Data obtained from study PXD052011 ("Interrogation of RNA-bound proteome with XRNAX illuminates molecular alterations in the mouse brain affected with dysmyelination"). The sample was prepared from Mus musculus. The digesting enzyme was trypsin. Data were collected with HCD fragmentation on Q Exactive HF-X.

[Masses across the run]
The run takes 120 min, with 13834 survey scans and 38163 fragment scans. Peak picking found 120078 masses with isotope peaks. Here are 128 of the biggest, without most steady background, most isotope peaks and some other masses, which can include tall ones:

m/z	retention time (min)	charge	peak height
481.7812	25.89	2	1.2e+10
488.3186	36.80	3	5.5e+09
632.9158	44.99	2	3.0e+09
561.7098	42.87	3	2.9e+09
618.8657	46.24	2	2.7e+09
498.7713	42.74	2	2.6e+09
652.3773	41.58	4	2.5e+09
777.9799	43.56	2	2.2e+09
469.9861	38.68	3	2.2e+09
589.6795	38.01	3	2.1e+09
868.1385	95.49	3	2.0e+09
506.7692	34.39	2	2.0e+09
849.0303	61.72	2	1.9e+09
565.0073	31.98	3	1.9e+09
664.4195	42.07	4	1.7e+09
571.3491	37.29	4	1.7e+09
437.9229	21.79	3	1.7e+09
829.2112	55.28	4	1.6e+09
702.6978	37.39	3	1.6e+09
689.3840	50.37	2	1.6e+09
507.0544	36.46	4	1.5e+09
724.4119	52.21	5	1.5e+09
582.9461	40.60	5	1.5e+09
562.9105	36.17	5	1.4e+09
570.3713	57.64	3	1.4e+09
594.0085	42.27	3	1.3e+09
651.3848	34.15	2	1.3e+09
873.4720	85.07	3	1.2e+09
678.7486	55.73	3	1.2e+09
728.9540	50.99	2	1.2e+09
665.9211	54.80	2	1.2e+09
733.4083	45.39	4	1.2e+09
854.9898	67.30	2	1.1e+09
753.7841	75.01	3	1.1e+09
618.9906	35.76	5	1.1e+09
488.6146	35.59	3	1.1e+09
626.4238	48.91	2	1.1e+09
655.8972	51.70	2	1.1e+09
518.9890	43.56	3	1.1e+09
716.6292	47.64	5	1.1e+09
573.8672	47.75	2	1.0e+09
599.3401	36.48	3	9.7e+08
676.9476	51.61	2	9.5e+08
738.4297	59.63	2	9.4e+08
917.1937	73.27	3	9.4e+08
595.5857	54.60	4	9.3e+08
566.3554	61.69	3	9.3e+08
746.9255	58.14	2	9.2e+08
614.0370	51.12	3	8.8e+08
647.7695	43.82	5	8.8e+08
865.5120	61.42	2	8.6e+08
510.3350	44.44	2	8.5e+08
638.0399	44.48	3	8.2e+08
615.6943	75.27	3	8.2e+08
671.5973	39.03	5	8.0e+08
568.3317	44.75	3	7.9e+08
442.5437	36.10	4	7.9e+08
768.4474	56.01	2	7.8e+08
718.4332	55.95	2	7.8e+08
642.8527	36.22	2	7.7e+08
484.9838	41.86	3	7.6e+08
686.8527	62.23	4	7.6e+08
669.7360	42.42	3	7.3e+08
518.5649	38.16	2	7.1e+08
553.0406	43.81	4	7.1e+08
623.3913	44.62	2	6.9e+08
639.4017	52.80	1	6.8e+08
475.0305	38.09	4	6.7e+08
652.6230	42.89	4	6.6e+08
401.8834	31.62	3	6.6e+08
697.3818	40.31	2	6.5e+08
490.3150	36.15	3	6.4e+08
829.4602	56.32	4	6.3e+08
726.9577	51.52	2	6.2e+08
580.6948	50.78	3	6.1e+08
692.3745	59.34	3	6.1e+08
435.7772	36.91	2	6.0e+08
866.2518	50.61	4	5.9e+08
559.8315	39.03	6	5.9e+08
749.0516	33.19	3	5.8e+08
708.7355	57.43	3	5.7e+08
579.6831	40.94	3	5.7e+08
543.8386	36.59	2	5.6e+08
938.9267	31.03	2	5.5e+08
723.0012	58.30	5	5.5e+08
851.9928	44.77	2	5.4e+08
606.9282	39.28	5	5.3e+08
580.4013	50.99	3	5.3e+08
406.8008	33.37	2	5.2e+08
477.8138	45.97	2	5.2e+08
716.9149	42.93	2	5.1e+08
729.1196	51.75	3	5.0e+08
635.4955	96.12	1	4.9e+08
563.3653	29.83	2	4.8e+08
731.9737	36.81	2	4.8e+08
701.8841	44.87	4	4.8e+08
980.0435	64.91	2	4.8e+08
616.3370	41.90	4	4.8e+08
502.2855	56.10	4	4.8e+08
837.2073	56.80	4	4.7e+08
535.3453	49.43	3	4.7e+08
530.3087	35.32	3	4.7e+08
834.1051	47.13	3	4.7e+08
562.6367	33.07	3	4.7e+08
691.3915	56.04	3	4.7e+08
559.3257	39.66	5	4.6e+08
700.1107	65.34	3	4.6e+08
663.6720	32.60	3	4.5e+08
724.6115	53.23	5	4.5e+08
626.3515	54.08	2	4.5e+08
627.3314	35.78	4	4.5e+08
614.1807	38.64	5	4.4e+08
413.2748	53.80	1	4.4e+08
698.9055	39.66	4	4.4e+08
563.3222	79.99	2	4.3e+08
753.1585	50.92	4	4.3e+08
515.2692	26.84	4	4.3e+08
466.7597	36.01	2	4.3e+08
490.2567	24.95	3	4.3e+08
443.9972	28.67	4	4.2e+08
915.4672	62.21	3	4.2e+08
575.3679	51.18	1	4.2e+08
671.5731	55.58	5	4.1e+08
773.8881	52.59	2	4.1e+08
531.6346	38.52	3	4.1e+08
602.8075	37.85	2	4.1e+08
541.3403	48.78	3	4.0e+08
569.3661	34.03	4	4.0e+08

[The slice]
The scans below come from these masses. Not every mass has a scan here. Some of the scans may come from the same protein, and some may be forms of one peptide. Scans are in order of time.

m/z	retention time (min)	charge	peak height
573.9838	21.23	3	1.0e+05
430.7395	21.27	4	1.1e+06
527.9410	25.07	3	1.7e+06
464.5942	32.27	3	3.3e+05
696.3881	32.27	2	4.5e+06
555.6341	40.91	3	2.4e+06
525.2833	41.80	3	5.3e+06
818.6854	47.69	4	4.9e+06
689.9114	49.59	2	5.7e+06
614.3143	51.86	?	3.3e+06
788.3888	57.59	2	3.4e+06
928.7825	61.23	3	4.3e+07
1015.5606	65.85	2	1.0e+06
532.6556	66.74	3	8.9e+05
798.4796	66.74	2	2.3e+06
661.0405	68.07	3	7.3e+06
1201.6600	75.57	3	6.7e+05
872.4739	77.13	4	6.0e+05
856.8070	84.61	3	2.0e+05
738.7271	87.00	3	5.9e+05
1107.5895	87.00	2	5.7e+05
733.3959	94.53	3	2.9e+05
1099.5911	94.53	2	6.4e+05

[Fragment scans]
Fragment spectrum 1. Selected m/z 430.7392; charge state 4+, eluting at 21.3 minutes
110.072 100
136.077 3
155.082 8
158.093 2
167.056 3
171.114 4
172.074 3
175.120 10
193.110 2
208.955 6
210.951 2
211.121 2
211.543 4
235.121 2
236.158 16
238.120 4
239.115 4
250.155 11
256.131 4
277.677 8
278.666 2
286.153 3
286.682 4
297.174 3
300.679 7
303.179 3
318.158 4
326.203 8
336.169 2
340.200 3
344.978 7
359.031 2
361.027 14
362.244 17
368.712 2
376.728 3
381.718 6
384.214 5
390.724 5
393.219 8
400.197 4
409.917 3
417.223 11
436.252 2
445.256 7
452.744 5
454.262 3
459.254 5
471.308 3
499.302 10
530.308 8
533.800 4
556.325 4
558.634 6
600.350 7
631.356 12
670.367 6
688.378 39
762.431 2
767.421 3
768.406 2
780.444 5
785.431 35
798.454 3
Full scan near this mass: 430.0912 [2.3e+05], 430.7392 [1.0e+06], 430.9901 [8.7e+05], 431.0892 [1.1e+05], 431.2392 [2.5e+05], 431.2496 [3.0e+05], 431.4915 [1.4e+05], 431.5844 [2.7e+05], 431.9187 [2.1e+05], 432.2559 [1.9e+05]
Identified fragments: H immonium 110.072, y6 688.378, y7 785.431, y5 631.356, y3 417.223, b2 2+ 250.155, b2 499.302, y1 175.120, y4 530.308, y7 2+ 393.219, int. PG 155.082, b3 2+ 300.679, b3 600.350, y6-H2O 670.367, b6-H2O 2+ 459.254, y7-H2O 2+ 384.214, b5-H2O 2+ 390.724, y8-H2O 2+ 452.744, b5-H2O 780.444, int. PGT 256.131, int. HTP-H2O 318.158, y3-NH3 400.197, int. HT 239.115, int. PGT-H2O 238.120, a2 471.308, y7-H2O 767.421, y2 303.179, b4-H2O 2+ 340.200, y2-NH3 286.153, b5 798.454, y7-NH3 768.406, int. HT-CO 211.121, y1-NH3 158.093, int. HP 235.121, int. HTP 336.169
Leading candidate: [TMTpro]-GHTPTHPGTLNQR (prob. 0.99)
From: Basement membrane-specific heparan sulfate proteoglycan core protein (Hspg2, Q05793)

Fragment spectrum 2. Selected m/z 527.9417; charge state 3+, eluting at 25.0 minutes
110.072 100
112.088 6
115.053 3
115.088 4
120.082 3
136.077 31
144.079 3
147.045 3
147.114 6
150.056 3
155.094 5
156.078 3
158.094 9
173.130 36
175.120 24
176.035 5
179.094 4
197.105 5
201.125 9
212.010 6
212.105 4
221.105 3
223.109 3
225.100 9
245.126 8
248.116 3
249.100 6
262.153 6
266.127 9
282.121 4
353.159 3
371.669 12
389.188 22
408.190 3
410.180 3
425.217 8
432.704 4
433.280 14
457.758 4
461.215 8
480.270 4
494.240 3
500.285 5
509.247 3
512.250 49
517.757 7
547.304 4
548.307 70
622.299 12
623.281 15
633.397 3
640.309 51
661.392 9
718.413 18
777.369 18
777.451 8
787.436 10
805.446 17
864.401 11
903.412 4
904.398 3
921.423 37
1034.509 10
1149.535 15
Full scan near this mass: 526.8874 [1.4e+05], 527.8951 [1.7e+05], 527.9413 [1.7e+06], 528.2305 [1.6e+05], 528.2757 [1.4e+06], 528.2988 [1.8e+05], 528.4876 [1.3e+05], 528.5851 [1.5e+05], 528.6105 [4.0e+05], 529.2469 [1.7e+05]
Identified fragments: H immonium 110.072, b2 548.307, y5 640.309, y4 512.250, y8 921.423, Y immonium 136.077, y1 175.120, y6 2+ 389.188, y6 777.369, b4 718.413, b5 805.446, y5-NH3 623.281, y10 1149.535, b1 433.280, y5-H2O 622.299, y7 864.401, b5-H2O 787.436, y9 1034.509, b3 661.392, y1-NH3 158.094, int. HQ 266.127, int. SH 225.100, y8 2+ 461.215, a5 777.451, y3 425.217, y2-NH3 245.126, y9 2+ 517.757, R-NH3 immonium 112.088, y2 262.153, int. SH-CO 197.105, y7 2+ 432.704, y8-H2O 903.412, int. GSH 282.121, y4-NH3 2+ 248.116, int. GSHQ 410.180, a3 633.397, int. SHQ 353.159, y3-NH3 408.190, y4-H2O 494.240, y8-NH3 904.398, y9-NH3 2+ 509.247
Leading candidate: [TMTpro]-QDIGSHQSYSR (prob. 0.99)
From: Hematopoietic progenitor cell antigen CD34 (Cd34, Q64314)

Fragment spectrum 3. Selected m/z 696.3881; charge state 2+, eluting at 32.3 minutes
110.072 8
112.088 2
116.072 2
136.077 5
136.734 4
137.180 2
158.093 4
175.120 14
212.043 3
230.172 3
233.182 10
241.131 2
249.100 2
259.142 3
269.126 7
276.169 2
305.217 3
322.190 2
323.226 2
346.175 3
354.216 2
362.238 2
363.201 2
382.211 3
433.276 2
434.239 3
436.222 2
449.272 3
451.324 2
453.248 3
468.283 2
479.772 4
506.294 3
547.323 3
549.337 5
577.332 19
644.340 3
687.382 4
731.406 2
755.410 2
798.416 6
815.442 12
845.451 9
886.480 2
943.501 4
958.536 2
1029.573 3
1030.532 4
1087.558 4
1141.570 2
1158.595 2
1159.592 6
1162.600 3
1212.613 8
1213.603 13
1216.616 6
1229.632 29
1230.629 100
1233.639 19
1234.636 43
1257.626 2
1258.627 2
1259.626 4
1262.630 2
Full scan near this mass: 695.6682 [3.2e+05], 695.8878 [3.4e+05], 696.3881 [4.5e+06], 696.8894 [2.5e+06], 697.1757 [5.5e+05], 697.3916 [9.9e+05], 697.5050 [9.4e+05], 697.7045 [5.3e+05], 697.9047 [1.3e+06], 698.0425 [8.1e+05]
Identified fragments: b4 577.332, y1 175.120, y8 815.442, b7 845.451, int. PGN 269.126, y8-NH3 798.416, a4 549.337, y10 943.501, y11 1030.532, p-H2O 2+ 687.382, y1-NH3 158.093, b3 506.294, int. PGNLA 453.248, y2-NH3 259.142, b9 1029.573, y5 547.323, cleaved tag 305.217, b2 449.272, int. PGNL 382.211, y6-NH3 644.340, y4 434.239, y3-NH3 346.175, b8 958.536, R-NH3 immonium 112.088, b1 362.238, y9 886.480, b6 731.406, y3 363.201, y2 276.169
Leading candidate: [TMTpro]-GSGAPGNLASTR (prob. 0.99)
From: SH3 and multiple ankyrin repeat domains protein 1 (Shank1, D3YZU1)

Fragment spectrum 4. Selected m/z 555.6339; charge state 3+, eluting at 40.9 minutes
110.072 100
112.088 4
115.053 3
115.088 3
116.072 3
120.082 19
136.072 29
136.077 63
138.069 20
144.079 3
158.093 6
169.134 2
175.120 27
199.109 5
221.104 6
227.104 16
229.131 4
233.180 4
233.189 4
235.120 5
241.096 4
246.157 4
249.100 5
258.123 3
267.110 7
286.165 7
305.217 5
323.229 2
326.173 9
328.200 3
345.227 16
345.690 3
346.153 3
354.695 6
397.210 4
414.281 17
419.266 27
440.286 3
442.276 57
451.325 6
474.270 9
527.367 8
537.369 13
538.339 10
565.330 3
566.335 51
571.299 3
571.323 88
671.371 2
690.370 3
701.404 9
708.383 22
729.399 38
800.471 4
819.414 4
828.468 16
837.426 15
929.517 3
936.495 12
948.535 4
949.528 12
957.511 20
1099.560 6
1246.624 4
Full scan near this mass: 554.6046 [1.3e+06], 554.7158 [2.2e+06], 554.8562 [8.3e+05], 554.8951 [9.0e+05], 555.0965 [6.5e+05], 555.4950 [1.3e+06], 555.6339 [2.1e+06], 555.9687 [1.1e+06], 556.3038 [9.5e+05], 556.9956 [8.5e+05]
Identified fragments: H immonium 110.072, y5 571.323, Y immonium 136.077, b2 566.335, b3 729.399, y1 175.120, y6 708.383, b5 957.511, F immonium 120.082, int. PE 227.104, y3 345.227, b4 828.468, y7 837.426, y8 936.495, a2 538.339, a3 701.404, int. PEV 326.173, y4 474.270, y5 2+ 286.165, int. EH 267.110, y9 1099.560, y1-NH3 158.093, y6 2+ 354.695, int. EH-H2O 249.100, cleaved tag 305.217, int. HP 235.120, int. PE-CO 199.109, R-NH3 immonium 112.088, y2-NH3 229.131, y2 246.157, y10 1246.624, a4 800.471, y7-H2O 819.414, int. PEVA 397.210, y6-H2O 2+ 345.690, a5 929.517, y3-NH3 328.200, y6-H2O 690.370
Leading candidate: [TMTpro]-NFYVEHPEVAR (prob. 0.99)
From: Probable ATP-dependent RNA helicase DDX17 (Ddx17, Q501J6)

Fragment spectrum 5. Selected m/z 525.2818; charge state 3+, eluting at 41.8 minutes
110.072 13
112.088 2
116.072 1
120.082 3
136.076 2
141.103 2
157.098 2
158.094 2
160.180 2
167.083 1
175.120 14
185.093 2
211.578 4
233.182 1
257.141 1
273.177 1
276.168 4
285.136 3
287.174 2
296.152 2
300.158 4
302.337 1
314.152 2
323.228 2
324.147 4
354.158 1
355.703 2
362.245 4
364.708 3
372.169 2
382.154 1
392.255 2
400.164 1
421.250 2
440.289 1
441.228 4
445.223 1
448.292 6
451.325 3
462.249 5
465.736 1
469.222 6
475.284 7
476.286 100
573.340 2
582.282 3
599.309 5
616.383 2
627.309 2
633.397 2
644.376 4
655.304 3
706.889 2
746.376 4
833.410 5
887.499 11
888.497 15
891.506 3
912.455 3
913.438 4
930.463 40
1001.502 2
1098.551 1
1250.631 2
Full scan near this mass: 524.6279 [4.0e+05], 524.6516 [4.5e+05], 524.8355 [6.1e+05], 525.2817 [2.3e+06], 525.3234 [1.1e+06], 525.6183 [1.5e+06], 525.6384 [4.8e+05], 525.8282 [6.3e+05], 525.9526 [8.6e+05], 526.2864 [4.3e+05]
Identified fragments: b2 476.286, y7 930.463, y1 175.120, H immonium 110.072, int. PSFH 469.222, y3 462.249, y6 833.410, y4 599.309, b4 644.376, int. HW 324.147, y7-NH3 913.438, y2 276.168, y5 746.376, y4 2+ 300.158, y7-H2O 912.455, F immonium 120.082, int. FH 285.136, int. PSFHW 655.304, y4-NH3 582.282, R-NH3 immonium 112.088, int. SFH 372.169, y8 1001.502, int. HW-CO 296.152, int. PS-CO 157.098, int. PS 185.093, b3 573.340, y1-NH3 158.094, y9 1098.551, int. FH-CO 257.141, int. PS-H2O 167.083, y7 2+ 465.736, y3-NH3 445.223, int. SFH-H2O 354.158
Leading candidate: [TMTpro]-GNPAPSFHWTR (prob. 0.99)
From: Neurofascin (Nfasc, Q810U3)

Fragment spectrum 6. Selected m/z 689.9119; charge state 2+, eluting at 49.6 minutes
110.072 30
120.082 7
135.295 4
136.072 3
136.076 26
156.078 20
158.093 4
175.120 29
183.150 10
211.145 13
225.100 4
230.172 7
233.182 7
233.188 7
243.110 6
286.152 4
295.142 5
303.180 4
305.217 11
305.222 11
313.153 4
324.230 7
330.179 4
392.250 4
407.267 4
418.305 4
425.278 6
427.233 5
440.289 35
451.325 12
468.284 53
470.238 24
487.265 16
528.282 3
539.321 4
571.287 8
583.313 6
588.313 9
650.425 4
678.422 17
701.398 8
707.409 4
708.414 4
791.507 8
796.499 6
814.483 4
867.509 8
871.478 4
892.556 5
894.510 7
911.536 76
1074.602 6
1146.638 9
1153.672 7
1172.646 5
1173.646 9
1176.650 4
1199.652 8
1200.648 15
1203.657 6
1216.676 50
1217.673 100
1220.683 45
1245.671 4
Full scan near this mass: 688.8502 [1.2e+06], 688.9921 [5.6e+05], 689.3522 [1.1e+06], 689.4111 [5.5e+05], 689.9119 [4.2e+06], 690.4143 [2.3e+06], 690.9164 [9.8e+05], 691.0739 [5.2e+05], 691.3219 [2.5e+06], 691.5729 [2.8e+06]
Identified fragments: y8 911.536, b1 468.284, a1 440.289, y1 175.120, Y immonium 136.076, y4-NH3 470.238, b3 678.422, y4 487.265, int. PI 211.145, cleaved tag 305.217, int. PI-CO 183.150, y5 588.313, b4 791.507, y5-NH3 571.287, y6 701.398, int. PII 324.230, y8-NH3 894.510, int. PIIT 425.278, b5 892.556, int. PSQ-H2O 295.142, y2-NH3 286.152, y7 814.483, y1-NH3 158.093, a3 650.425, int. PSQ 313.153, y2 303.180
Leading candidate: [TMTpro]-YPIITPSQR (prob. 0.99)
From: Brevican core protein (Bcan, Q61361)

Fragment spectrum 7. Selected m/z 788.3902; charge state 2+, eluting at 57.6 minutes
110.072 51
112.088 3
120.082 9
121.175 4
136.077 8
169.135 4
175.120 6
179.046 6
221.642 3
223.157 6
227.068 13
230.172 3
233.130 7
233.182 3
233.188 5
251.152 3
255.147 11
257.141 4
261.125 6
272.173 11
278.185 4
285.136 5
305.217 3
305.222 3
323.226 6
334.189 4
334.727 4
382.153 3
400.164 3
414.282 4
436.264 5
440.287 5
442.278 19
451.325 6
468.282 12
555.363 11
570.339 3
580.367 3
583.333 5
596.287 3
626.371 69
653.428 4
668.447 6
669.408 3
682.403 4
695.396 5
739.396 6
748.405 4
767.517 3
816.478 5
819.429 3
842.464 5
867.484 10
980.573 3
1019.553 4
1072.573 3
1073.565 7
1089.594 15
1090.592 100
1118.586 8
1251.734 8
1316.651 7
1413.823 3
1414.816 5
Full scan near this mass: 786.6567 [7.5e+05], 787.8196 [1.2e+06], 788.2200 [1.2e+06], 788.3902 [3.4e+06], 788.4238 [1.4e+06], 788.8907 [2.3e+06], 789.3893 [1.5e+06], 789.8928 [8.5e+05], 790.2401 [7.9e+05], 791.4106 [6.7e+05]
Identified fragments: none
Leading candidate: not identified

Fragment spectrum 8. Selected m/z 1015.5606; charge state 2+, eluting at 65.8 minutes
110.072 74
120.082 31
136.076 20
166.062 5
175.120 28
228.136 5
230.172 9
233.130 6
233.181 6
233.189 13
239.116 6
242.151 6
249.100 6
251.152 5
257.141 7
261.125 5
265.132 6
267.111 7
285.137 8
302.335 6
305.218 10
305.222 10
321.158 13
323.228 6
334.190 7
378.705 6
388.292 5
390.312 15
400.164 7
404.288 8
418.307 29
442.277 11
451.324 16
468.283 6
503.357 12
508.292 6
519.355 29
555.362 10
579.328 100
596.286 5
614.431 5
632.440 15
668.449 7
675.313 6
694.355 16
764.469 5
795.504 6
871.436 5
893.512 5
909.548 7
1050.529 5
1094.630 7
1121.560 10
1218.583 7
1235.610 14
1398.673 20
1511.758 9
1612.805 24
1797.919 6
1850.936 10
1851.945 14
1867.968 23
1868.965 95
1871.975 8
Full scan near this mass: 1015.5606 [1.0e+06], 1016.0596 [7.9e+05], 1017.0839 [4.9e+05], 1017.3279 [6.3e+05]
Identified fragments: y5 579.328, b1 418.307, b2 519.355, y1 175.120, y14 1612.805, y12 1398.673, Y immonium 136.076, y6 694.355, a1 390.312, b3 632.440, y11 1235.610, y2-NH3 321.158, cleaved tag 305.218, y10 1121.560, y13 1511.758, y11-NH3 1218.583, b5 909.548, b7 1094.630, b4 795.504, int. AGI 242.151, y4 508.292, b3-H2O 614.431, y9 1050.529
Leading candidate: [TMTpro]-LTIYNANIEDAGIYR (prob. 0.99)
From: Neural cell adhesion molecule 2 (Ncam2, O35136)

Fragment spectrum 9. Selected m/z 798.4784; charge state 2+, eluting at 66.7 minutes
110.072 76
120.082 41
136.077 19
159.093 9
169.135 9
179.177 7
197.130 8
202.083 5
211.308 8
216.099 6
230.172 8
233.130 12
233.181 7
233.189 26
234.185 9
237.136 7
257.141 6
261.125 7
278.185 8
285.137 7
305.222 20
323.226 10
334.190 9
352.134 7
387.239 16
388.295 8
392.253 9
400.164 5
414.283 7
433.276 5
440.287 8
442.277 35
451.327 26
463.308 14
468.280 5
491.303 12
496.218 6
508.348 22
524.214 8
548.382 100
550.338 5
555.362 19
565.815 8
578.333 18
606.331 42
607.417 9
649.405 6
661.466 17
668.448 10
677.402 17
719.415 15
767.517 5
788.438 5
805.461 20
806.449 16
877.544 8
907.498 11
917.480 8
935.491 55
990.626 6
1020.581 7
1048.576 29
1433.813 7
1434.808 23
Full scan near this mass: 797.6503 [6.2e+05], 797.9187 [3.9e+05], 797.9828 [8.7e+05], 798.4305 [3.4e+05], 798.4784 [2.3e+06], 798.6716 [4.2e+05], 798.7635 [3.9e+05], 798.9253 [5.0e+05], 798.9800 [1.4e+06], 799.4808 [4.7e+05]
Identified fragments: y2 548.382, b5 935.491, b2 606.331, b6 1048.576, y1 451.327, a2 578.333, y3 661.466, b4 806.449, b3 719.415, a1 463.308, b1 491.303, a5 907.498, W immonium 159.093, b5-H2O 917.480, y5 877.544, a6 1020.581, y6 990.626, b4-H2O 788.438
Leading candidate: [TMTpro]-WDLSELPK[TMTpro] (prob. 0.99)
From: Probable ATP-dependent RNA helicase DDX17 (Ddx17, Q501J6)

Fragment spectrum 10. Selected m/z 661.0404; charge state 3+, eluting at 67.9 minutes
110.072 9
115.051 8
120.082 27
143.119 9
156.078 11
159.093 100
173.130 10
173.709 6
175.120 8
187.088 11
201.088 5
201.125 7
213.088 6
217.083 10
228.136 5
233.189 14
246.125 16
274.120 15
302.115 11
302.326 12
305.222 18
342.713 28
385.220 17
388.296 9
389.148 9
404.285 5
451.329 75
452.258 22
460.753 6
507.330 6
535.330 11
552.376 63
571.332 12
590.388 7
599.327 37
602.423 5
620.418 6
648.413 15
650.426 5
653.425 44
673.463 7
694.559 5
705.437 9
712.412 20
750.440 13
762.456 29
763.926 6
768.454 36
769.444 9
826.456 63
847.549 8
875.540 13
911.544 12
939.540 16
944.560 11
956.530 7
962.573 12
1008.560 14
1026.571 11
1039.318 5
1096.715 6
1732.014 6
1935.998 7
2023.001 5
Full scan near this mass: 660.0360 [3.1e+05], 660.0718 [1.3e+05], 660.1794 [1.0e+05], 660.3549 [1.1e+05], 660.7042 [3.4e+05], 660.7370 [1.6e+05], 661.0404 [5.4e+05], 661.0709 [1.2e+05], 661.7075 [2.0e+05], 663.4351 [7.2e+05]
Identified fragments: none
Leading candidate: no confident match

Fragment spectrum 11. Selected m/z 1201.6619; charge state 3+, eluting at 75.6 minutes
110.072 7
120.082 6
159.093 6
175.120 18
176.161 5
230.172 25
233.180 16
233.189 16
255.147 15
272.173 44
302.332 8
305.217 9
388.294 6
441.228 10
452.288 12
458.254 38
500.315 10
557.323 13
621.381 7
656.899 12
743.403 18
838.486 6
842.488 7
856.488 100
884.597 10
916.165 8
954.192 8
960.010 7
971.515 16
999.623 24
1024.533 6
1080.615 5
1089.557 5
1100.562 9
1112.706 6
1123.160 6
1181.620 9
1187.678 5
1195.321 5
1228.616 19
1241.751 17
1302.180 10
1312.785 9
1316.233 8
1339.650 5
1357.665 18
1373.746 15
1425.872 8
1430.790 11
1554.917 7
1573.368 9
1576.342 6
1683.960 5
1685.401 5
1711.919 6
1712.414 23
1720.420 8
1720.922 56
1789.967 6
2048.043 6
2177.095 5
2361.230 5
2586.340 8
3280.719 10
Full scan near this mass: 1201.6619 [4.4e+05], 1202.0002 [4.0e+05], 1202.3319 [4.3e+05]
Identified fragments: y6 856.488, y2 272.173, y3 458.254, b3 999.623, y9 1228.616, y1 175.120, y5 743.403, y10 1357.665, b5 1241.751, y7 971.515, y2-NH3 255.147, b15 2+ 1373.746, y4 557.323, b6 2+ 656.899, b1 452.288, y18 2+ 1302.180, b3 2+ 500.315, y3-NH3 441.228, b2 884.597, b6 1312.785, cleaved tag 305.217, y8 1100.562, b7 1425.872, y18-NH3 2586.340, b14 2+ 1316.233, y12 2+ 960.010, b9 2+ 842.488, b8 1554.917, b5 2+ 621.381, W immonium 159.093, y13 2048.043, b4 1112.706, b11 2+ 1123.160, y11 1789.967, y13 2+ 1024.533, F immonium 120.082, y10-H2O 1339.650, b12 2+ 1187.678, y16 2361.230, y14 2177.095, b9 1683.960, p-H2O 3+ 1195.321
Leading candidate: [TMTpro]-FK[TMTpro]DLEALEEEK[TMTpro]EQEDLWVWPR at M+1 (prob. 0.99)
From: Brevican core protein (Bcan, Q61361)

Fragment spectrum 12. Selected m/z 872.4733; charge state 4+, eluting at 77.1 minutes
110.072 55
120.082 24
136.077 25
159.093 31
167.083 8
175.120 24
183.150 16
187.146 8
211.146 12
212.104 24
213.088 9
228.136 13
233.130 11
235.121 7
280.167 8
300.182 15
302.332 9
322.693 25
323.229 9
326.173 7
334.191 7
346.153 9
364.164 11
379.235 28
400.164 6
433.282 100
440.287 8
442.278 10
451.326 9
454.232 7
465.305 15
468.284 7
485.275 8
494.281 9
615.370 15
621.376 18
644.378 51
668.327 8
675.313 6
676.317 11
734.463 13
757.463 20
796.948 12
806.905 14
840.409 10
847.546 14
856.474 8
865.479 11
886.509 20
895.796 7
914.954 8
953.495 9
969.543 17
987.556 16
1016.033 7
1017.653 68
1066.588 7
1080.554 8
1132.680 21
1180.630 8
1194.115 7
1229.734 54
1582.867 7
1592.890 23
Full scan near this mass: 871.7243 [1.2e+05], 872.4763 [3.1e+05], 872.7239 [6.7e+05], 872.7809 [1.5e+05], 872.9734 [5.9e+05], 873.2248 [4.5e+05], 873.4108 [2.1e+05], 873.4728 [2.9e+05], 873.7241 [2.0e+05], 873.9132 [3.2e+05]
Identified fragments: y9 1017.653, H immonium 110.072, y11 1229.734, b3 644.378, W immonium 159.093, Y immonium 136.077, int. PN 212.104, y1 175.120, y14 1592.890, y10 1132.680, b4 757.463, b5 886.509, y5 621.376, b6-H2O 969.543, b6 987.556, y11 2+ 615.370, y7 847.546, int. NL 228.136, y6 734.463, y14 2+ 796.948, int. HPE 364.164, y15 2+ 865.479, int. HPE-H2O 346.153, int. PN[Deamidated] 213.088, y18 2+ 1080.554, y15-H2O 2+ 856.474, y20 2+ 1194.115, int. PNLE 454.232, int. HP 235.121, y17 2+ 1016.033
Leading candidate: [TMTpro]-QPNLETINLEWDHPEHPN[Deamidated]GILIGYILR (prob. 0.99)
From: Neurofascin (Nfasc, Q810U3)

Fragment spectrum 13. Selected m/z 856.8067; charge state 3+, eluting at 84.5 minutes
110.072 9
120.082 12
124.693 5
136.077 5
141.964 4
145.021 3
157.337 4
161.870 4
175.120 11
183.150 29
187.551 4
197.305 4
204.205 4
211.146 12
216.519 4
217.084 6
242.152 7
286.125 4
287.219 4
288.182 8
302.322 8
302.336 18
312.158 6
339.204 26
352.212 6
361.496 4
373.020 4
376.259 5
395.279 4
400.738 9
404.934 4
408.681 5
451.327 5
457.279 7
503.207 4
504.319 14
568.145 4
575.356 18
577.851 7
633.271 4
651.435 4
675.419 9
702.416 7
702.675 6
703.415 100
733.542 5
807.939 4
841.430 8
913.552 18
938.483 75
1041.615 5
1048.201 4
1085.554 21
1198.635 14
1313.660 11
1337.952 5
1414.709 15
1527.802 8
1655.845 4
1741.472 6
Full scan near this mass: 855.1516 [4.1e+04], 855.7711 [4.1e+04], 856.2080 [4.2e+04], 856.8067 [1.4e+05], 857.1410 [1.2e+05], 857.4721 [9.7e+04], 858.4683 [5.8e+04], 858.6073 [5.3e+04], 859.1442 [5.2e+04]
Identified fragments: b4 703.415, y8 938.483, int. PI-CO 183.150, int. QPI 339.204, y9 1085.554, b6 913.552, b3 575.356, y12 1414.709, b2 504.319, y10 1198.635, int. PI 211.146, F immonium 120.082, y1 175.120, y11 1313.660, a4 675.419, y13 1527.802, y7 841.430, int. IQ 242.152, int. TD 217.084, Y immonium 136.077, b7 1041.615, b1 376.259, y14 1655.845, int. PGM 286.125
Leading candidate: [TMTpro]-AQAQPIQLTDLFPGMTYTLR (prob. 0.99)
From: Neurofascin (Nfasc, Q810U3)

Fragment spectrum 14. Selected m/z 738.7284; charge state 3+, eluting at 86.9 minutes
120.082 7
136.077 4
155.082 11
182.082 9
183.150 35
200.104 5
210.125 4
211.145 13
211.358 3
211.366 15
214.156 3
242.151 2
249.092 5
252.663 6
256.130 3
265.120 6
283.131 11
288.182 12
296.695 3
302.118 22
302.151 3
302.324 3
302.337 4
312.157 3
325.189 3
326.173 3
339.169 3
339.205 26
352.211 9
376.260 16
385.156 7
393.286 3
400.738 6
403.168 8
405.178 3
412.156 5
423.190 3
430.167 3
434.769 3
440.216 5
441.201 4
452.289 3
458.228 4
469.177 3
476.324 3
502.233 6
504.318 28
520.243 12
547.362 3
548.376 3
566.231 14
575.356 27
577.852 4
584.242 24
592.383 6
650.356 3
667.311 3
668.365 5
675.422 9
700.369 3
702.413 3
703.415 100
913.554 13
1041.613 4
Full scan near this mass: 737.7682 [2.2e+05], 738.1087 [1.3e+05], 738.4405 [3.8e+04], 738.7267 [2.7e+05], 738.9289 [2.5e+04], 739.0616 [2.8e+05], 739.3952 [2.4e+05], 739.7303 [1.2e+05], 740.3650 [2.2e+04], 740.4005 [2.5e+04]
Relative to scan 13, this peptide measures about 354.23 Da lighter. Shared peaks include that scan's b1, b2, b3, b4, b6 and b7. Shifted by that mass: that scan's y8 to 584.242 (y5 here).
Identified fragments: b4 703.415, int. PI-CO 183.150, b2 504.318, b3 575.356, int. QPI 339.205, y5 584.242, int. PGM[Oxidation] 302.118, b1 376.260, y5-H2O 566.231, b6 913.554, int. PI 211.145, y5-CH4SO 520.243, int. PG 155.082, y2 283.131, a4 675.422, y1 182.082, int. PGM[Oxidation]T 403.168, F immonium 120.082, y2-H2O 265.120, y3-H2O 412.156, int. M[Oxidation]T 249.092, int. PIQLTD 668.365, int. QA 200.104, b7 1041.613, Y immonium 136.077, int. QLTD 458.228, a3 547.362, int. IQ-CO 214.156, y6-CH4SO 667.311, y4-CH4SO 423.190, int. PIQL 452.289, y4-H2O 469.177, a2 476.324, y3 430.167, int. FPG 302.151, int. IQ 242.151
Leading candidate: [TMTpro]-AQAQPIQLTDLFPGM[Oxidation]TY (prob. 0.85); or [TMTpro]-AQAQPIQLTDLFP[Oxidation]GMTY (prob. 0.15)
From: Neurofascin (Nfasc, Q810U3)

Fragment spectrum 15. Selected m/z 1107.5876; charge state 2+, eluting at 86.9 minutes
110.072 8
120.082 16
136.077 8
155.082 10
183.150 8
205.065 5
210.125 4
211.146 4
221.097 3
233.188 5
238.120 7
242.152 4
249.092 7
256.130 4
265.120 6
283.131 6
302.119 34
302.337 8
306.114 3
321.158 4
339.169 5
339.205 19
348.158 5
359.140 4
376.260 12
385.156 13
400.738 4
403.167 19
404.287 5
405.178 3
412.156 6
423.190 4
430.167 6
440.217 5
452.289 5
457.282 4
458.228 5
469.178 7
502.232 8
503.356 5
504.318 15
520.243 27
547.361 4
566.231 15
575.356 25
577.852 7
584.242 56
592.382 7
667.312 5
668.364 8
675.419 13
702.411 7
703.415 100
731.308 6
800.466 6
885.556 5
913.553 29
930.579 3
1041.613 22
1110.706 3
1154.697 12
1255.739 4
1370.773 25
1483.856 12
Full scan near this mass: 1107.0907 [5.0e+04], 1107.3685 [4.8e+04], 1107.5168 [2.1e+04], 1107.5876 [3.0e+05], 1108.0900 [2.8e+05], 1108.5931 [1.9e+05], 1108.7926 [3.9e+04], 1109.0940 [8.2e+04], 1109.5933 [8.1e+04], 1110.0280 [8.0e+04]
The same neutral mass as scan 14, at another charge and at about the same time. Shared peaks include that scan's b2, b3, b4, b6, b7, y2, y3 and y5.
Identified fragments: b4 703.415, y5 584.242, int. PGM[Oxidation] 302.119, b6 913.553, y5-CH4SO 520.243, b10 1370.773, b3 575.356, b7 1041.613, int. QPI 339.205, int. PGM[Oxidation]T 403.167, F immonium 120.082, y5-H2O 566.231, b2 504.318, a4 675.419, b8 1154.697, b1 376.260, b11 1483.856, int. PG 155.082, Y immonium 136.077, int. PI-CO 183.150, int. PIQLTD 668.364, y4-H2O 469.178, int. M[Oxidation]T 249.092, y3 430.167, y2 283.131, y2-H2O 265.120, y3-H2O 412.156, b5 800.466, y6 731.308, y6-CH4SO 667.312, int. GM[Oxidation] 205.065, a6 885.556, int. PIQL 452.289, int. QLTD 458.228, b9 1255.739, a3 547.361, y4-CH4SO 423.190, int. PI 211.146, int. IQ 242.152, int. GM[Oxidation]T 306.114, int. M[Oxidation]T-CO 221.097
Leading candidate: [TMTpro]-AQAQPIQLTDLFPGM[Oxidation]TY (prob. 0.90); or [TMTpro]-AQAQPIQLTDLFP[Oxidation]GMTY (prob. 0.05)
From: Neurofascin (Nfasc, Q810U3)

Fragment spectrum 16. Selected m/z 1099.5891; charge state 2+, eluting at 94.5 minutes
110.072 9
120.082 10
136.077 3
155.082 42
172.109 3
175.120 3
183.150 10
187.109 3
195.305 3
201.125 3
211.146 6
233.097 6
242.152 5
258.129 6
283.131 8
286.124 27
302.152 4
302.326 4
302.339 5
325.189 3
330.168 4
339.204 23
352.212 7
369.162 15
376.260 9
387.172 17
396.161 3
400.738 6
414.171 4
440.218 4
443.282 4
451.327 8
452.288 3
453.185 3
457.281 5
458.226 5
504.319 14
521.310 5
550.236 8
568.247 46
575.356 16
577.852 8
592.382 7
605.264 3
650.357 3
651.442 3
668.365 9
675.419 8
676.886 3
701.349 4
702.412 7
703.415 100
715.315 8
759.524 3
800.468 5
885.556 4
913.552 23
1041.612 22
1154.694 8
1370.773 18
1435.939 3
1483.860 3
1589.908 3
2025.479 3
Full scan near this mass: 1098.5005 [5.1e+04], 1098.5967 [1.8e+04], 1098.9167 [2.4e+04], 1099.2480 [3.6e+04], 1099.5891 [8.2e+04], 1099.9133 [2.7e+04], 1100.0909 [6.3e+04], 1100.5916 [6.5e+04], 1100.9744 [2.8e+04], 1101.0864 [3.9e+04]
Against scan 15, the neutral mass is about 16.00 Da lighter. The peaks in common include that scan's b4, b5, b6, b7, b8, b10, b11 and y2. Moved by the same mass: that scan's y3 to 414.171, y5 to 568.247, y6 to 715.315.
Identified fragments: b4 703.415, y5 568.247, int. PG 155.082, int. PGM 286.124, b6 913.552, int. QPI 339.204, b7 1041.612, b10 1370.773, int. PGMT 387.172, b3 575.356, b2 504.319, int. PI-CO 183.150, F immonium 120.082, b1 376.260, int. PIQLTD 668.365, y5-H2O 550.236, y6 715.315, a4 675.419, b8 1154.694, y2 283.131, int. MT 233.097, int. PI 211.146, int. IQ 242.152, b5 800.468, int. QLTD 458.226, int. LTD 330.168, int. FPG 302.152, y3 414.171, a6 885.556, y3-H2O 396.161, b11 1483.860, int. PIQL 452.288, y4-H2O 453.185, Y immonium 136.077
Leading candidate: [TMTpro]-AQAQPIQLTDLFPGMTY (prob. 0.99)
From: Neurofascin (Nfasc, Q810U3)

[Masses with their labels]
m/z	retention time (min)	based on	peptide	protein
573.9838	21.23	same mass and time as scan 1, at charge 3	[TMTpro]-GHTPTHPGTLNQR	Hspg2
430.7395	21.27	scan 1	[TMTpro]-GHTPTHPGTLNQR	Hspg2
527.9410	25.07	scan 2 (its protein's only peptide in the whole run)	[TMTpro]-QDIGSHQSYSR	Cd34 (rests on one peptide)
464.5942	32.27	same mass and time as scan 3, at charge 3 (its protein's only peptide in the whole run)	[TMTpro]-GSGAPGNLASTR	Shank1 (rests on one peptide)
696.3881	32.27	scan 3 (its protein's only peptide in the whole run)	[TMTpro]-GSGAPGNLASTR	Shank1 (rests on one peptide)
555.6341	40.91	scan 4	[TMTpro]-NFYVEHPEVAR	Ddx17
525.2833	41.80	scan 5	[TMTpro]-GNPAPSFHWTR	Nfasc
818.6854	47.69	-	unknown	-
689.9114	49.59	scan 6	[TMTpro]-YPIITPSQR	Bcan
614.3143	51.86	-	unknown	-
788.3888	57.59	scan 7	unknown	-
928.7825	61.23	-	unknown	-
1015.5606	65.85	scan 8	[TMTpro]-LTIYNANIEDAGIYR	Ncam2
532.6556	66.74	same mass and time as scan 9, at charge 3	[TMTpro]-WDLSELPK[TMTpro]	Ddx17
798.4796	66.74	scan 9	[TMTpro]-WDLSELPK[TMTpro]	Ddx17
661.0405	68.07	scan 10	unknown	-
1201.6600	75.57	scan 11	[TMTpro]-FK[TMTpro]DLEALEEEK[TMTpro]EQEDLWVWPR at M+1	Bcan
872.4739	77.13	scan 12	[TMTpro]-QPNLETINLEWDHPEHPN[Deamidated]GILIGYILR	Nfasc
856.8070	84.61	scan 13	[TMTpro]-AQAQPIQLTDLFPGMTYTLR	Nfasc
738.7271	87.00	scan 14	[TMTpro]-AQAQPIQLTDLFPGM[Oxidation]TY (site uncertain)	Nfasc
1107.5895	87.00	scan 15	[TMTpro]-AQAQPIQLTDLFPGM[Oxidation]TY (site uncertain)	Nfasc
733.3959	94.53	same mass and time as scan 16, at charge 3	[TMTpro]-AQAQPIQLTDLFPGMTY	Nfasc
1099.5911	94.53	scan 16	[TMTpro]-AQAQPIQLTDLFPGMTY	Nfasc

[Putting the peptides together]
- Scans 4 and 9: 2 peptides of Probable ATP-dependent RNA helicase DDX17 (Ddx17, Q501J6). These scans cover residues 43-50 and 54-64 of its 650 residues.
- Scans 5, 12, 13, 14, 15 and 16: 4 peptides of Neurofascin (Nfasc, Q810U3). These scans cover residues 67-77, 835-861 and 1057-1076 of its 1240 residues.
- Scans 6 and 11: 2 peptides of Brevican core protein (Bcan, Q61361). These scans cover residues 312-320 and 454-474 of its 883 residues.